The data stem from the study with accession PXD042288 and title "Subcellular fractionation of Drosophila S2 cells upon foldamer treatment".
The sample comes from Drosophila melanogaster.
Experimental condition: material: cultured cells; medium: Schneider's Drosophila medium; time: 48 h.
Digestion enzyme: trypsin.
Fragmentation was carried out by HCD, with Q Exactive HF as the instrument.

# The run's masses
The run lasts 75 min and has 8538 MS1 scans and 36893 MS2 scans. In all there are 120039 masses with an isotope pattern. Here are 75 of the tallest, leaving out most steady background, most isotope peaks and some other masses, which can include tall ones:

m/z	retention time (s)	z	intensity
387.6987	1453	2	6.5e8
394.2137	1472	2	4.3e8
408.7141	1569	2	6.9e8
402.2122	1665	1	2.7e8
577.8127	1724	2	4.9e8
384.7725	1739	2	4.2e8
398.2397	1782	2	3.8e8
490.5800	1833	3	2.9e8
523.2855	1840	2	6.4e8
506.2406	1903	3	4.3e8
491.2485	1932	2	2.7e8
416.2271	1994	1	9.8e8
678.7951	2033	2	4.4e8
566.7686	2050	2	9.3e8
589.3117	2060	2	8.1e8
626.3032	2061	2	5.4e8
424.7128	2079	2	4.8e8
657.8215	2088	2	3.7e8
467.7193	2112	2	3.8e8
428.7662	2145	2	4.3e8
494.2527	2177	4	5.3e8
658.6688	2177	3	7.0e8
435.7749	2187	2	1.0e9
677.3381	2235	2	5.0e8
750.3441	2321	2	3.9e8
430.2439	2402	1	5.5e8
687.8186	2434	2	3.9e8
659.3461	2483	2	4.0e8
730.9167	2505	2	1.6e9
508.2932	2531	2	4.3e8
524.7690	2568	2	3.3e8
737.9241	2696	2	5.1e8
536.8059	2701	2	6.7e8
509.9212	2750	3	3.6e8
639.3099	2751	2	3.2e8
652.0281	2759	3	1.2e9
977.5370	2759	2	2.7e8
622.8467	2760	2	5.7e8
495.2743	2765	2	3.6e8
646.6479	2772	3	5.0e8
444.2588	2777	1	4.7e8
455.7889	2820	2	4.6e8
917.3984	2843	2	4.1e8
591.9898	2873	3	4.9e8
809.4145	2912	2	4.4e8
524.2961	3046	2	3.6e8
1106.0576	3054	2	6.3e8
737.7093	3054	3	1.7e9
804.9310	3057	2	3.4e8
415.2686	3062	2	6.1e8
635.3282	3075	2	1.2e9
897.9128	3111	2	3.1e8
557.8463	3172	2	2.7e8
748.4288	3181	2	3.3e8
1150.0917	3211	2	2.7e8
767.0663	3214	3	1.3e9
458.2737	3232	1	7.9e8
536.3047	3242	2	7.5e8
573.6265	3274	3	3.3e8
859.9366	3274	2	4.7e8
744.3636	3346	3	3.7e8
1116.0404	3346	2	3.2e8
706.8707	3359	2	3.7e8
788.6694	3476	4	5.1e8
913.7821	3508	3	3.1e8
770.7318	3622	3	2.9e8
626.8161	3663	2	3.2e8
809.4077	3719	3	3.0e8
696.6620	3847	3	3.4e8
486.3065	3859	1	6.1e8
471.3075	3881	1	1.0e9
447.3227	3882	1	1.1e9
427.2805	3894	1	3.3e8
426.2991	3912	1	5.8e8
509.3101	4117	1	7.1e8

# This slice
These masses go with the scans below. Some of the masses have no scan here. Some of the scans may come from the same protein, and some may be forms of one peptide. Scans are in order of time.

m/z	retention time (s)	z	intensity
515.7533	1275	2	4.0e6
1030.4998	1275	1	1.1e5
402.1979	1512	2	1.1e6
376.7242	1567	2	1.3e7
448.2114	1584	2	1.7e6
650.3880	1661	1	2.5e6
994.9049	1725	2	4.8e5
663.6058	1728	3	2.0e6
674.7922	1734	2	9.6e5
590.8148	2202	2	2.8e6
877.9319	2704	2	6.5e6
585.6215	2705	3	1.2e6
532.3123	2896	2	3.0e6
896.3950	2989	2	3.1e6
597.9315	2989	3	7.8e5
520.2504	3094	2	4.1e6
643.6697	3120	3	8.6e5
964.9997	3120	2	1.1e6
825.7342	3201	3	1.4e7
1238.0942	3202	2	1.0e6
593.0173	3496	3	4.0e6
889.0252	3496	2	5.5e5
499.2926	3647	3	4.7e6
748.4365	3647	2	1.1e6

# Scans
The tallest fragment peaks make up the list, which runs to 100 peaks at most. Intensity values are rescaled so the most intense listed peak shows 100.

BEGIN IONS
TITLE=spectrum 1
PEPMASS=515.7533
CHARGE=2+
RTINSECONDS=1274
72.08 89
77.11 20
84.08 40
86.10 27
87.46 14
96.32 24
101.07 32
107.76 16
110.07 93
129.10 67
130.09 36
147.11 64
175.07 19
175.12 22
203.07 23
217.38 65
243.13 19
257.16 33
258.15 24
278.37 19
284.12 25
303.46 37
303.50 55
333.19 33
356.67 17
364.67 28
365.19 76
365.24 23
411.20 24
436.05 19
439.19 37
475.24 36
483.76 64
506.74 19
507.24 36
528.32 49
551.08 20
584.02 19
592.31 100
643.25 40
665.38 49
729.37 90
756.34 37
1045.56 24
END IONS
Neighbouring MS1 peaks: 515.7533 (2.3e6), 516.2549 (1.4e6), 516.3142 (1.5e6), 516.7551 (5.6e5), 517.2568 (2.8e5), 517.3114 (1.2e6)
Fragment ions: 147.11 -> y1, 592.31 -> y5, 729.37 -> y6, 365.19 -> y6++, 203.07 -> b2, 439.19 -> b4, 643.25 -> b6, 756.34 -> b7, 129.10 -> y1-H2O, 130.09 -> y1-NH3, 257.16 -> y2-H2O, 258.15 -> y2-NH3, 528.32 -> y5-CH4SO, 665.38 -> y6-CH4SO, 333.19 -> y6-CH4SO++, 356.67 -> y6-NH3++, 284.12 -> b3-H2O, 175.07 -> a2, 411.20 -> a4, 483.76 -> prec-CH4SO++, 506.74 -> prec-H2O++, 507.24 -> prec-NH3++, 72.08 -> V immonium, 84.08 -> K-NH3 immonium, 86.10 -> L/I immonium, 101.07 -> Q immonium, 110.07 -> H immonium
Possible sequences:
#1 DSVHGM[+15.9949]IQK (secure)
From: palmitoyl-protein hydrolase (CG18815-RA, C0PV64)

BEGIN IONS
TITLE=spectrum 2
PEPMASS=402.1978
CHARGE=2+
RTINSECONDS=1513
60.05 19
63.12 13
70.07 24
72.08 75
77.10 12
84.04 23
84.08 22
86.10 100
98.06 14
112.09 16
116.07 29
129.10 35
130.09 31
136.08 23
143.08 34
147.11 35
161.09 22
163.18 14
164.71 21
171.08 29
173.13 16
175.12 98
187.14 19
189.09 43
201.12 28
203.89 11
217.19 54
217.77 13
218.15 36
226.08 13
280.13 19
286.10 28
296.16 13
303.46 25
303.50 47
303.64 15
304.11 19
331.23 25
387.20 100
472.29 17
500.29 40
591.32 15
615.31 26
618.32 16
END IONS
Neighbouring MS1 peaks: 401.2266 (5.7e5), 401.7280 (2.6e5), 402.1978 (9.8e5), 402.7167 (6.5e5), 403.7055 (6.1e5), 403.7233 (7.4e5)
Fragment ions: 175.12 -> y1, 387.20 -> y3, 500.29 -> y4, 615.31 -> y5, 189.09 -> b2, 304.11 -> b3, 171.08 -> b2-H2O, 286.10 -> b3-H2O, 60.05 -> a1, 161.09 -> a2, 70.07 -> P immonium, 86.10 -> L/I immonium, 112.09 -> R-NH3 immonium
Possible sequences:
#1 STDIPDR (probable)
From: Serine/threonine-protein kinase polo (polo, P52304)

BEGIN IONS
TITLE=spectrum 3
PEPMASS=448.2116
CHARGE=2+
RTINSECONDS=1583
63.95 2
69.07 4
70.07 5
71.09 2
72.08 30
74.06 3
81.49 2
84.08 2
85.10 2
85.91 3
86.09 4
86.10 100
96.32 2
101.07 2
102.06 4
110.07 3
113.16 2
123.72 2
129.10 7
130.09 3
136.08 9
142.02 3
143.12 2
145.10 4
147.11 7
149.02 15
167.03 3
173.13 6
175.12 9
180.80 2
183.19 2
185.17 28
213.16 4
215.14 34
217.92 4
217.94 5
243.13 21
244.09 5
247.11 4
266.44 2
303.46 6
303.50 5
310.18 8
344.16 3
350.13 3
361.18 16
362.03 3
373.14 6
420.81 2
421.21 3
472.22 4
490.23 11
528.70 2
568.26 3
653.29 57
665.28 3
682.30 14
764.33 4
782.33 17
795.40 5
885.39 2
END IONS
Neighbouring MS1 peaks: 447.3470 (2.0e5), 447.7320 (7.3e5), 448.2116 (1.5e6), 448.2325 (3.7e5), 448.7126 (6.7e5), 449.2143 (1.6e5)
Fragment ions: 175.12 -> y1, 361.18 -> y3, 490.23 -> y4, 653.29 -> y5, 782.33 -> y6, 243.13 -> b2, 344.16 -> y3-NH3, 472.22 -> y4-H2O, 764.33 -> y6-H2O, 215.14 -> a2, 86.10 -> L/I immonium, 102.06 -> E immonium, 136.08 -> Y immonium
Possible sequences:
#1 IEYEGER (secure)
From: Serine/threonine-protein kinase polo (polo, P52304)

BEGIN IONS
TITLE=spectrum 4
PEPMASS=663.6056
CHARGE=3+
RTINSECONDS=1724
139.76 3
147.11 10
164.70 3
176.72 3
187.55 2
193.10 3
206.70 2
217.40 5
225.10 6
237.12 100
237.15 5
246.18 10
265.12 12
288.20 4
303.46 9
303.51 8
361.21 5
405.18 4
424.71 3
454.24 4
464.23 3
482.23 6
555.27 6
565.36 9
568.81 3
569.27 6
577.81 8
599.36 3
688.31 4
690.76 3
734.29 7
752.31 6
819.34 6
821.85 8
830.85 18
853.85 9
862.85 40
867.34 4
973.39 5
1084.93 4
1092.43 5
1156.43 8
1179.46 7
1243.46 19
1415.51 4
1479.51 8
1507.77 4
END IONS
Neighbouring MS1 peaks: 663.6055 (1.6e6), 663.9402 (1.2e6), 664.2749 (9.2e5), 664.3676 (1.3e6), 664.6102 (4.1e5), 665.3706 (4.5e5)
Fragment ions: 147.11 -> y1, 246.18 -> y2, 361.21 -> y3, 752.31 -> y6, 867.34 -> y7, 1156.43 -> y10, 1243.46 -> y11, 690.76 -> y12++, 734.29 -> y13++, 819.34 -> y15++, 862.85 -> y16++, 265.12 -> b2, 1092.43 -> y10-CH4SO, 1179.46 -> y11-CH4SO, 830.85 -> y16-CH4SO++, 853.85 -> y16-H2O++, 237.12 -> a2, 225.10 -> internal SH
Possible sequences:
#1 TYSGLSHSSSDDEM[+15.9949]DDVK (secure)
From: palmitoyl-protein hydrolase (CG18815-RA, C0PV64)

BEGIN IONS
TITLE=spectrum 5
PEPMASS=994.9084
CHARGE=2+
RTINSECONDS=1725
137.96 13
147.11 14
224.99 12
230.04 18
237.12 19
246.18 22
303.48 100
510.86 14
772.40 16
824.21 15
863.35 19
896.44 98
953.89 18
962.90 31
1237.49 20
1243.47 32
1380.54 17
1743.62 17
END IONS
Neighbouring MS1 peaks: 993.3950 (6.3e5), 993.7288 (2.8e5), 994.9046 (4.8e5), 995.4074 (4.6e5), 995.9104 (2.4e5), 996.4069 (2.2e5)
The same neutral mass as scan 4, in a different charge state and at about the same time. Recurring here: that scan's y1, y2 and y11.
Fragment ions: 147.11 -> y1, 246.18 -> y2, 1243.47 -> y11, 1380.54 -> y12, 1237.49 -> b12, 1743.62 -> b16, 237.12 -> a2, 962.90 -> prec-CH4SO++
Possible sequences:
#1 TYSGLSHSSSDDEM[+15.9949]DDVK (probable)
From: palmitoyl-protein hydrolase (CG18815-RA, C0PV64)

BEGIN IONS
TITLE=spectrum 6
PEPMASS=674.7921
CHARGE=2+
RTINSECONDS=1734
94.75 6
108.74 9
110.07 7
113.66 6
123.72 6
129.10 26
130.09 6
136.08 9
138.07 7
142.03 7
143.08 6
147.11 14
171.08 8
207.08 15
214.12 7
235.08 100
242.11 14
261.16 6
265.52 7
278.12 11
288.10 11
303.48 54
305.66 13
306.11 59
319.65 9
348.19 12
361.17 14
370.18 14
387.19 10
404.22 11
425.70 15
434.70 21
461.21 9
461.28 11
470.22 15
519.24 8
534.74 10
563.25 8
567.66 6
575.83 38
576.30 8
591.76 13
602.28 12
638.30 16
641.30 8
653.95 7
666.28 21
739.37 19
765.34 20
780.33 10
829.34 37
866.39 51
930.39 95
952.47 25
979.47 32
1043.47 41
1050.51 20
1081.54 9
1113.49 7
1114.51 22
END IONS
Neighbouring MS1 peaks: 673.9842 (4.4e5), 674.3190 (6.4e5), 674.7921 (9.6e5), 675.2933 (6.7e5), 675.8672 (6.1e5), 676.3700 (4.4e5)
Fragment ions: 147.11 -> y1, 404.22 -> y3, 519.24 -> y4, 666.28 -> y5, 829.34 -> y6, 930.39 -> y7, 1043.47 -> y8, 1114.51 -> y9, 235.08 -> b2, 306.11 -> b3, 129.10 -> y1-H2O, 130.09 -> y1-NH3, 387.19 -> y3-NH3, 602.28 -> y5-CH4SO, 765.34 -> y6-CH4SO, 866.39 -> y7-CH4SO, 979.47 -> y8-CH4SO, 1050.51 -> y9-CH4SO, 171.08 -> b2-CH4SO, 242.11 -> b3-CH4SO, 288.10 -> b3-H2O, 207.08 -> a2, 278.12 -> a3, 136.08 -> Y immonium
Possible sequences:
#1 M[+15.9949]SAITYM[+15.9949]DQEK (secure)
From: Serine/threonine-protein kinase polo (polo, P52304)
Probable co-eluting peptide: GTRGEHTEAEGGVYDISNK (3+, m/z 673.98): 261.16 -> y2, 348.19 -> y3, 461.28 -> y4, 576.30 -> y5, 638.30 -> b6, 739.37 -> y6, 952.47 -> y9

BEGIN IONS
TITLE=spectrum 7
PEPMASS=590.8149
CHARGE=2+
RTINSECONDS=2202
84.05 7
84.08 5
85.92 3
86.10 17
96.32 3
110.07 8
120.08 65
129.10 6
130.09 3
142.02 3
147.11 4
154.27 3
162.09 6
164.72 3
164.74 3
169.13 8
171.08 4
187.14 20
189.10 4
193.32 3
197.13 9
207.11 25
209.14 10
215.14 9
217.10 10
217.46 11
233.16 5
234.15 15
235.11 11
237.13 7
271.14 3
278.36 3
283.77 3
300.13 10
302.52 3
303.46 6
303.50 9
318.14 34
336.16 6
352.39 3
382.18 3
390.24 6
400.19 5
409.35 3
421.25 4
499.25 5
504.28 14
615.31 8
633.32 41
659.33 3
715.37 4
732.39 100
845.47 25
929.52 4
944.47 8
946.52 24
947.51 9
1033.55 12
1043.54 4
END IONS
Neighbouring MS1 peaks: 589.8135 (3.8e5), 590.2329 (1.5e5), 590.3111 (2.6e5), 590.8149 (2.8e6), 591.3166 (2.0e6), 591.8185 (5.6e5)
Fragment ions: 147.11 -> y1, 234.15 -> y2, 390.24 -> y4, 504.28 -> y5, 633.32 -> y6, 732.39 -> y7, 845.47 -> y8, 946.52 -> y9, 1033.55 -> y10, 235.11 -> b2, 336.16 -> b3, 129.10 -> y1-H2O, 130.09 -> y1-NH3, 615.31 -> y6-H2O, 715.37 -> y7-NH3, 217.10 -> b2-H2O, 318.14 -> b3-H2O, 659.33 -> b6-H2O, 207.11 -> a2, 187.14 -> internal TI-CO, 197.13 -> internal TI-H2O, 215.14 -> internal TI, 271.14 -> internal NGV, 400.19 -> internal VENG, 84.05 -> E-H2O immonium, 84.08 -> K-NH3 immonium, 86.10 -> L/I immonium, 120.08 -> F immonium
Possible sequences:
#1 FSTIVENGVSK (secure)
From: Serine/threonine-protein kinase polo (polo, P52304)

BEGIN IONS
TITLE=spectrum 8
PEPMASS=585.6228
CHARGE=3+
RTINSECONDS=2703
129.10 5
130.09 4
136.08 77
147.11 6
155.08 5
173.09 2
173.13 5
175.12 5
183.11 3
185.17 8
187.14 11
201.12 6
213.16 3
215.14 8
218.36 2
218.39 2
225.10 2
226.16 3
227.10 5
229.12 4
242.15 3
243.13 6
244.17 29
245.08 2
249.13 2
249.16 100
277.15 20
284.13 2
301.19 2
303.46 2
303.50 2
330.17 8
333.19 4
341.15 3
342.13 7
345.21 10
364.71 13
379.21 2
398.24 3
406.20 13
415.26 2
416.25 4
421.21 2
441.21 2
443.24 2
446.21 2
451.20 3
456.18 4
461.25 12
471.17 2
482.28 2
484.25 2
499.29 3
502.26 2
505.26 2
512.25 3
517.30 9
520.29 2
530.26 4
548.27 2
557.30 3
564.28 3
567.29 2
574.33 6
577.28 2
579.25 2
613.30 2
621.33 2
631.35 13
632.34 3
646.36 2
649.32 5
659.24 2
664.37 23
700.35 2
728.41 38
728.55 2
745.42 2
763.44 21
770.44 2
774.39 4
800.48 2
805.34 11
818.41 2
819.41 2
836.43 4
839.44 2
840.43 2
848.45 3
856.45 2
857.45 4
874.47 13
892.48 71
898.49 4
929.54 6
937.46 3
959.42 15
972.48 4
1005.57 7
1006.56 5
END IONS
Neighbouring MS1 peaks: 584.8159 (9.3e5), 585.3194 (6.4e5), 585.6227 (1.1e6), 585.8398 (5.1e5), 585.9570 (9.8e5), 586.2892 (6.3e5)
Fragment ions: 175.12 -> y1, 333.19 -> y3, 461.25 -> y4, 574.33 -> y5, 631.35 -> y6, 728.41 -> y7, 364.71 -> y7++, 857.45 -> y8, 972.48 -> y9, 215.14 -> b2, 330.17 -> b3, 443.24 -> b4, 557.30 -> b6, 839.44 -> y8-H2O, 840.43 -> y8-NH3, 818.41 -> y16-H2O++, 187.14 -> a2
Possible sequences:
#1 TLDIGGPEDEPGIQSAR (secure)
From: palmitoyl-protein hydrolase (CG18815-RA, C0PV64)
Probable co-eluting peptide: YIEVFTATPK (2+, m/z 584.82): 147.11 -> y1, 244.17 -> y2, 277.15 -> b2, 345.21 -> y3, 406.20 -> b3, 416.25 -> y4, 517.30 -> y5, 664.37 -> y6, 763.44 -> y7, 892.48 -> y8

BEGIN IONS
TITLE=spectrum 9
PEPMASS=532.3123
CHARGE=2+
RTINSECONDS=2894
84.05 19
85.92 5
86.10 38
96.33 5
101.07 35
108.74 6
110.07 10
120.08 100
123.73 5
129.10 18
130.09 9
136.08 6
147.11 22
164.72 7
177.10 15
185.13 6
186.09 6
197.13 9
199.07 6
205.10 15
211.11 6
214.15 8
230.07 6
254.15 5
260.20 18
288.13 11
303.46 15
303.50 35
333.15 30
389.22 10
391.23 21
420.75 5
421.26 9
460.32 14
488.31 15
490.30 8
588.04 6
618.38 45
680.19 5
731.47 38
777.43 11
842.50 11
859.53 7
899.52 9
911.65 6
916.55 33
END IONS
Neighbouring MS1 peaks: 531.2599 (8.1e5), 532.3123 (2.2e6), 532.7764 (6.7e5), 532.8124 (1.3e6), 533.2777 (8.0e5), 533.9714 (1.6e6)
Fragment ions: 147.11 -> y1, 260.20 -> y2, 460.32 -> y4, 618.38 -> y6, 731.47 -> y7, 859.53 -> y8, 916.55 -> y9, 205.10 -> b2, 333.15 -> b3, 129.10 -> y1-H2O, 130.09 -> y1-NH3, 842.50 -> y8-NH3, 421.26 -> y8-H2O++, 899.52 -> y9-NH3, 177.10 -> a2, 186.09 -> internal GQ, 84.05 -> Q-NH3 immonium, 86.10 -> L/I immonium, 101.07 -> Q immonium, 120.08 -> F immonium
Possible sequences:
#1 FGQLSASLLK (secure)
From: palmitoyl-protein hydrolase (CG18815-RA, C0PV64)

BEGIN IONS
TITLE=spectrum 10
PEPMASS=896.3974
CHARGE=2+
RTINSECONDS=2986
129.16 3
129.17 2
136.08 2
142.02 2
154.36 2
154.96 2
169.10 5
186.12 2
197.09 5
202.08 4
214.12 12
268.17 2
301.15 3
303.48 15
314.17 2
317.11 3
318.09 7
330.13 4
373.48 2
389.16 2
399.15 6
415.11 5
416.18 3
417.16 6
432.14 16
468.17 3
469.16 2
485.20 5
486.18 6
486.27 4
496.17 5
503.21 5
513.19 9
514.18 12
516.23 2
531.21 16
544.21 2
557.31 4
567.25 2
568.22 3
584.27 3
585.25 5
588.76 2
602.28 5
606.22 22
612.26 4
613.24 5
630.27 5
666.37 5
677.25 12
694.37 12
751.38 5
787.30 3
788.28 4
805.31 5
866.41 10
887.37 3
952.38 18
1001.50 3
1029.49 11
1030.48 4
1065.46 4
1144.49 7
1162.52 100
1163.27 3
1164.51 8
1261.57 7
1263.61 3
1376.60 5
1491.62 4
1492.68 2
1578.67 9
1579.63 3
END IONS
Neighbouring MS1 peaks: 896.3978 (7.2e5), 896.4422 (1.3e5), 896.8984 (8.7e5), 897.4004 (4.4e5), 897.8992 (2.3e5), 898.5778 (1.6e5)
Fragment ions: 469.16 -> y4, 606.22 -> y5, 677.25 -> y6, 805.31 -> y7, 952.38 -> y8, 1065.46 -> y9, 1162.52 -> y10, 1261.57 -> y11, 1376.60 -> y12, 1491.62 -> y13, 1578.67 -> y14, 214.12 -> b2, 301.15 -> b3, 416.18 -> b4, 531.21 -> b5, 630.27 -> b6, 787.30 -> y7-H2O, 788.28 -> y7-NH3, 1144.49 -> y10-H2O, 197.09 -> b2-NH3, 399.15 -> b4-NH3, 513.19 -> b5-H2O, 514.18 -> b5-NH3, 612.26 -> b6-H2O, 613.24 -> b6-NH3, 186.12 -> a2, 503.21 -> a5, 602.28 -> a6, 887.37 -> prec-H2O++, 202.08 -> internal NS, 317.11 -> internal NSD, 318.09 -> internal SDD, 330.13 -> internal DDV, 417.16 -> internal SDDV, 432.14 -> internal NSDD, 486.27 -> internal PIFQ, 557.31 -> internal PIFQA, 694.37 -> internal PIFQAH, 136.08 -> Y immonium
Possible sequences:
#1 VNSDDVPIFQAHGDYD (secure)
From: palmitoyl-protein hydrolase (CG18815-RA, C0PV64)

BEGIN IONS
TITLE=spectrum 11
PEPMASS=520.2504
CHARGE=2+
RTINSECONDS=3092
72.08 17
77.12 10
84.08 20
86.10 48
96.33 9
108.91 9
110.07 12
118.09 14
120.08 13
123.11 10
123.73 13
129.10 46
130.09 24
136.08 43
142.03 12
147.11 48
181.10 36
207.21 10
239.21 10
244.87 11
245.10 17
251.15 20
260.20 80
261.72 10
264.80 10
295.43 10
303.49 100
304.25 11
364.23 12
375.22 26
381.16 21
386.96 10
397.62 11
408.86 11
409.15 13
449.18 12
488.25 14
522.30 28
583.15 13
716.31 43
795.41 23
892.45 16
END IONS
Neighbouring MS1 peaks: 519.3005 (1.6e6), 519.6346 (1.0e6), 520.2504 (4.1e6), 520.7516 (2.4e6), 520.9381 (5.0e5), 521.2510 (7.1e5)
Fragment ions: 147.11 -> y1, 260.20 -> y2, 375.22 -> y3, 522.30 -> y4, 795.41 -> y6, 245.10 -> b2, 129.10 -> y1-H2O, 130.09 -> y1-NH3, 181.10 -> b2-CH4SO, 716.31 -> b6-CH4SO, 488.25 -> prec-CH4SO++, 449.18 -> internal WFD, 84.08 -> K-NH3 immonium, 86.10 -> L/I immonium, 120.08 -> F immonium
Possible sequences:
#1 M[+15.9949]PSWFDLK (secure)
From: palmitoyl-protein hydrolase (CG18815-RA, C0PV64)

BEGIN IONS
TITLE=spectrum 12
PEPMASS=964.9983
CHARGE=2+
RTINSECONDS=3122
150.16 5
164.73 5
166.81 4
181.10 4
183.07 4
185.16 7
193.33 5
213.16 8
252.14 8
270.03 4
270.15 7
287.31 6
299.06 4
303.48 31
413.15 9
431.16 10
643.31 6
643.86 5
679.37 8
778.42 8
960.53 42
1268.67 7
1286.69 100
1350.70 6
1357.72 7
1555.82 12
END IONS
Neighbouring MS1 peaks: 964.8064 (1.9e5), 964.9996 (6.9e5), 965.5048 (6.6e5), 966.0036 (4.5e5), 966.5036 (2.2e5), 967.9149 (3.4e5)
Fragment ions: 960.53 -> y9, 1286.69 -> y12, 643.86 -> y12++, 1357.72 -> y13, 679.37 -> y13++, 1555.82 -> y15, 778.42 -> y15++, 213.16 -> b2, 643.31 -> b6, 1268.67 -> y12-H2O, 185.16 -> a2, 252.14 -> internal PTA-H2O, 270.15 -> internal PTA, 431.16 -> internal C[+58.0055]PTA
Possible sequences:
#1 VIC[+58.0055]PTAPTQPVSLNAGFR (probable)
From: palmitoyl-protein hydrolase (CG18815-RA, C0PV64)

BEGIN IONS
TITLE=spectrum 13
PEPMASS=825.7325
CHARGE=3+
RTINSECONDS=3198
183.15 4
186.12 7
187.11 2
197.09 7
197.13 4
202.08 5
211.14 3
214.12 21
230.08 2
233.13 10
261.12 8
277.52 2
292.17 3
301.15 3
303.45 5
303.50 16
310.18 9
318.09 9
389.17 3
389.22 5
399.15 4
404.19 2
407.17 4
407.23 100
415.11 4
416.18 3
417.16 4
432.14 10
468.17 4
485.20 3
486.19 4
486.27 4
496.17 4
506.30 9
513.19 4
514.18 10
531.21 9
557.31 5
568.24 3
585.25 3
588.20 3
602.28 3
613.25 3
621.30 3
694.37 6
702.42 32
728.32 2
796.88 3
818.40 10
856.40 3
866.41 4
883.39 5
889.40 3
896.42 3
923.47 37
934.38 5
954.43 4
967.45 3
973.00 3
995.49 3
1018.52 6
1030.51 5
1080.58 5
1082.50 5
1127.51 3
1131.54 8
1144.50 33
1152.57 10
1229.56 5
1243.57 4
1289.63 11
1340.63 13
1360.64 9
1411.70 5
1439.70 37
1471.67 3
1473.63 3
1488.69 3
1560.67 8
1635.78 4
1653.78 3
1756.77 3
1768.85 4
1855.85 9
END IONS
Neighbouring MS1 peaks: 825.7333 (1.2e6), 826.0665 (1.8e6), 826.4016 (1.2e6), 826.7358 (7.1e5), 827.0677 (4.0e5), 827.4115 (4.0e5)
Relative to scan 10, this peptide measures about 683.40 Da heavier. Recurring here: that scan's b2, b3, b4 and b5. Shifted by that mass: scan 10's y4 to 1152.57 (y10 here), y5 to 1289.63 (y11 here), y6 to 1360.64 (y12 here), y8 to 1635.78 (y14 here).
Fragment ions: 310.18 -> y2, 407.23 -> y3, 506.30 -> y4, 702.42 -> y6, 1152.57 -> y10, 1289.63 -> y11, 1360.64 -> y12, 1635.78 -> y14, 818.40 -> y14++, 923.47 -> y16++, 973.00 -> y17++, 1030.51 -> y18++, 1131.54 -> y20++, 214.12 -> b2, 301.15 -> b3, 416.18 -> b4, 531.21 -> b5, 292.17 -> y2-H2O, 389.22 -> y3-H2O, 1471.67 -> y13-NH3, 866.41 -> y15-NH3++, 197.09 -> b2-NH3, 399.15 -> b4-NH3, 513.19 -> b5-H2O, 514.18 -> b5-NH3, 613.25 -> b6-NH3, 1756.77 -> b16-NH3, 186.12 -> a2, 183.15 -> internal PI-CO, 197.13 -> internal VP, 202.08 -> internal NS, 211.14 -> internal PI, 233.13 -> internal PY-CO, 261.12 -> internal PY, 318.09 -> internal SDD, 417.16 -> internal SDDV, 432.14 -> internal NSDD, 486.27 -> internal PIFQ, 557.31 -> internal PIFQA, 694.37 -> internal PIFQAH
Possible sequences:
#1 VNSDDVPIFQAHGDYDPVVPYK (secure)
From: palmitoyl-protein hydrolase (CG18815-RA, C0PV64)

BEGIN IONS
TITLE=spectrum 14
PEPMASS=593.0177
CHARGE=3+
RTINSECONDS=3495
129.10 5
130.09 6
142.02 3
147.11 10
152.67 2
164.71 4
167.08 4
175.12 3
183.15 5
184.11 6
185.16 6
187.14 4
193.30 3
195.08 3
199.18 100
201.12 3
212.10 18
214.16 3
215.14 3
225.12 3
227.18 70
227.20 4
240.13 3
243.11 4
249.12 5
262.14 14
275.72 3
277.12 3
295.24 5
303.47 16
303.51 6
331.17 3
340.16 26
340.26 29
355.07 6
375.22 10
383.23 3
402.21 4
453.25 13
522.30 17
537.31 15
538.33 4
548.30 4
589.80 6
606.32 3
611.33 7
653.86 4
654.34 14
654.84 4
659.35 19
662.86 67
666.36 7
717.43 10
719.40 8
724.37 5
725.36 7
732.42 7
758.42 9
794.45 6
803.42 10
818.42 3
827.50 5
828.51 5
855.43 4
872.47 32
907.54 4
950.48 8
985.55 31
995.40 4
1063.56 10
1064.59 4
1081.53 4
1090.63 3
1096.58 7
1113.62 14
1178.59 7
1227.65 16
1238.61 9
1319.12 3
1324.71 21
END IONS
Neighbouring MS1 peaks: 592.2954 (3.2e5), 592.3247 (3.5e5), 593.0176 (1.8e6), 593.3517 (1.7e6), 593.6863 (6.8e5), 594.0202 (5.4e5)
Fragment ions: 147.11 -> y1, 262.14 -> y2, 375.22 -> y3, 522.30 -> y4, 659.35 -> y5, 758.42 -> y6, 872.47 -> y7, 985.55 -> y8, 1227.65 -> y10, 1324.71 -> y11, 662.86 -> y11++, 719.40 -> y12++, 227.18 -> b2, 340.26 -> b3, 129.10 -> y1-H2O, 130.09 -> y1-NH3, 855.43 -> y7-NH3, 1096.58 -> y9-NH3, 548.30 -> y9-H2O++, 653.86 -> y11-H2O++, 654.34 -> y11-NH3++, 199.18 -> a2, 184.11 -> internal PN-CO, 212.10 -> internal PN, 243.11 -> internal NQ, 340.16 -> internal PNQ, 453.25 -> internal LPNQ, 666.36 -> internal PNQINV
Possible sequences:
#1 LILLPNQINVHFIDK (secure)
From: Serine/threonine-protein kinase polo (polo, P52304)

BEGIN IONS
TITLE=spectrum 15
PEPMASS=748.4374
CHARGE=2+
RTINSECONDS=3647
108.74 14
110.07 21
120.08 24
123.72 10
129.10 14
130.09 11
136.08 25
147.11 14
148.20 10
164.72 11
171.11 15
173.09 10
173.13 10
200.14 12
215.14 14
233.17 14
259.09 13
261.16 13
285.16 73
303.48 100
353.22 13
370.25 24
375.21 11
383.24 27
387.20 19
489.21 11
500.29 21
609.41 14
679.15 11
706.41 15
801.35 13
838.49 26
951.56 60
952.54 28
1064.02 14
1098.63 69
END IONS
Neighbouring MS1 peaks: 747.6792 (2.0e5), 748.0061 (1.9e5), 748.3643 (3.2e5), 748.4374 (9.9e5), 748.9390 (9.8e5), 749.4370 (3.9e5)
Fragment ions: 147.11 -> y1, 383.24 -> y3, 609.41 -> y5, 951.56 -> y8, 1098.63 -> y9, 171.11 -> b2, 285.16 -> b3, 129.10 -> y1-H2O, 130.09 -> y1-NH3, 233.17 -> internal LF-CO, 261.16 -> internal LF, 375.21 -> internal NLF, 110.07 -> H immonium, 120.08 -> F immonium
Possible sequences:
#1 LGNLFLNDLLHVK (secure)
From: Serine/threonine-protein kinase polo (polo, P52304)

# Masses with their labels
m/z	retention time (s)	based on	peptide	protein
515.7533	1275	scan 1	DSVHGM[+15.9949]IQK	palmitoyl-protein hydrolase (C0PV64)
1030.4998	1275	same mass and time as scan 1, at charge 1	DSVHGM[+15.9949]IQK	palmitoyl-protein hydrolase (C0PV64)
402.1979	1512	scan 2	STDIPDR	polo
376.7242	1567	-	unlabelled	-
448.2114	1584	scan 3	IEYEGER	polo
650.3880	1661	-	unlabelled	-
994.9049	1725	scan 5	TYSGLSHSSSDDEM[+15.9949]DDVK	palmitoyl-protein hydrolase (C0PV64)
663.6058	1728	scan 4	TYSGLSHSSSDDEM[+15.9949]DDVK	palmitoyl-protein hydrolase (C0PV64)
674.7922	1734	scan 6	M[+15.9949]SAITYM[+15.9949]DQEK	polo
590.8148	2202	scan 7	FSTIVENGVSK	polo
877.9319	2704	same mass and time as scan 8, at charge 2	TLDIGGPEDEPGIQSAR	palmitoyl-protein hydrolase (C0PV64)
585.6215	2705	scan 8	TLDIGGPEDEPGIQSAR	palmitoyl-protein hydrolase (C0PV64)
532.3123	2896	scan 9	FGQLSASLLK	palmitoyl-protein hydrolase (C0PV64)
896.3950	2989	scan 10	VNSDDVPIFQAHGDYD	palmitoyl-protein hydrolase (C0PV64)
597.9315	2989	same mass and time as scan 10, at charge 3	VNSDDVPIFQAHGDYD	palmitoyl-protein hydrolase (C0PV64)
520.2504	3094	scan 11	M[+15.9949]PSWFDLK	palmitoyl-protein hydrolase (C0PV64)
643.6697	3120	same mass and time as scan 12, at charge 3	VIC[+58.0055]PTAPTQPVSLNAGFR	palmitoyl-protein hydrolase (C0PV64)
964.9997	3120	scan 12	VIC[+58.0055]PTAPTQPVSLNAGFR	palmitoyl-protein hydrolase (C0PV64)
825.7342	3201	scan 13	VNSDDVPIFQAHGDYDPVVPYK	palmitoyl-protein hydrolase (C0PV64)
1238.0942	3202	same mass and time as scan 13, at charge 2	VNSDDVPIFQAHGDYDPVVPYK	palmitoyl-protein hydrolase (C0PV64)
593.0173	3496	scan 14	LILLPNQINVHFIDK	polo
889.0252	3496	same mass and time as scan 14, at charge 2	LILLPNQINVHFIDK	polo
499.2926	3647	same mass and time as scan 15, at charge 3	LGNLFLNDLLHVK	polo
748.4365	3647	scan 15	LGNLFLNDLLHVK	polo

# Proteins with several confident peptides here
- Scans 1, 4, 5, 8, 9, 10, 11, 12 and 13: 8 peptides of palmitoyl-protein hydrolase (CG18815-RA, C0PV64). These scans cover residues 44-95, 150-181 and 191-208 of its 279 residues.
- Scans 2, 3, 6, 7, 14 and 15: 6 peptides of Serine/threonine-protein kinase polo (polo, P52304). These scans cover residues 9-15, 151-163, 173-179, 423-437, 527-537 and 544-554 of its 576 residues.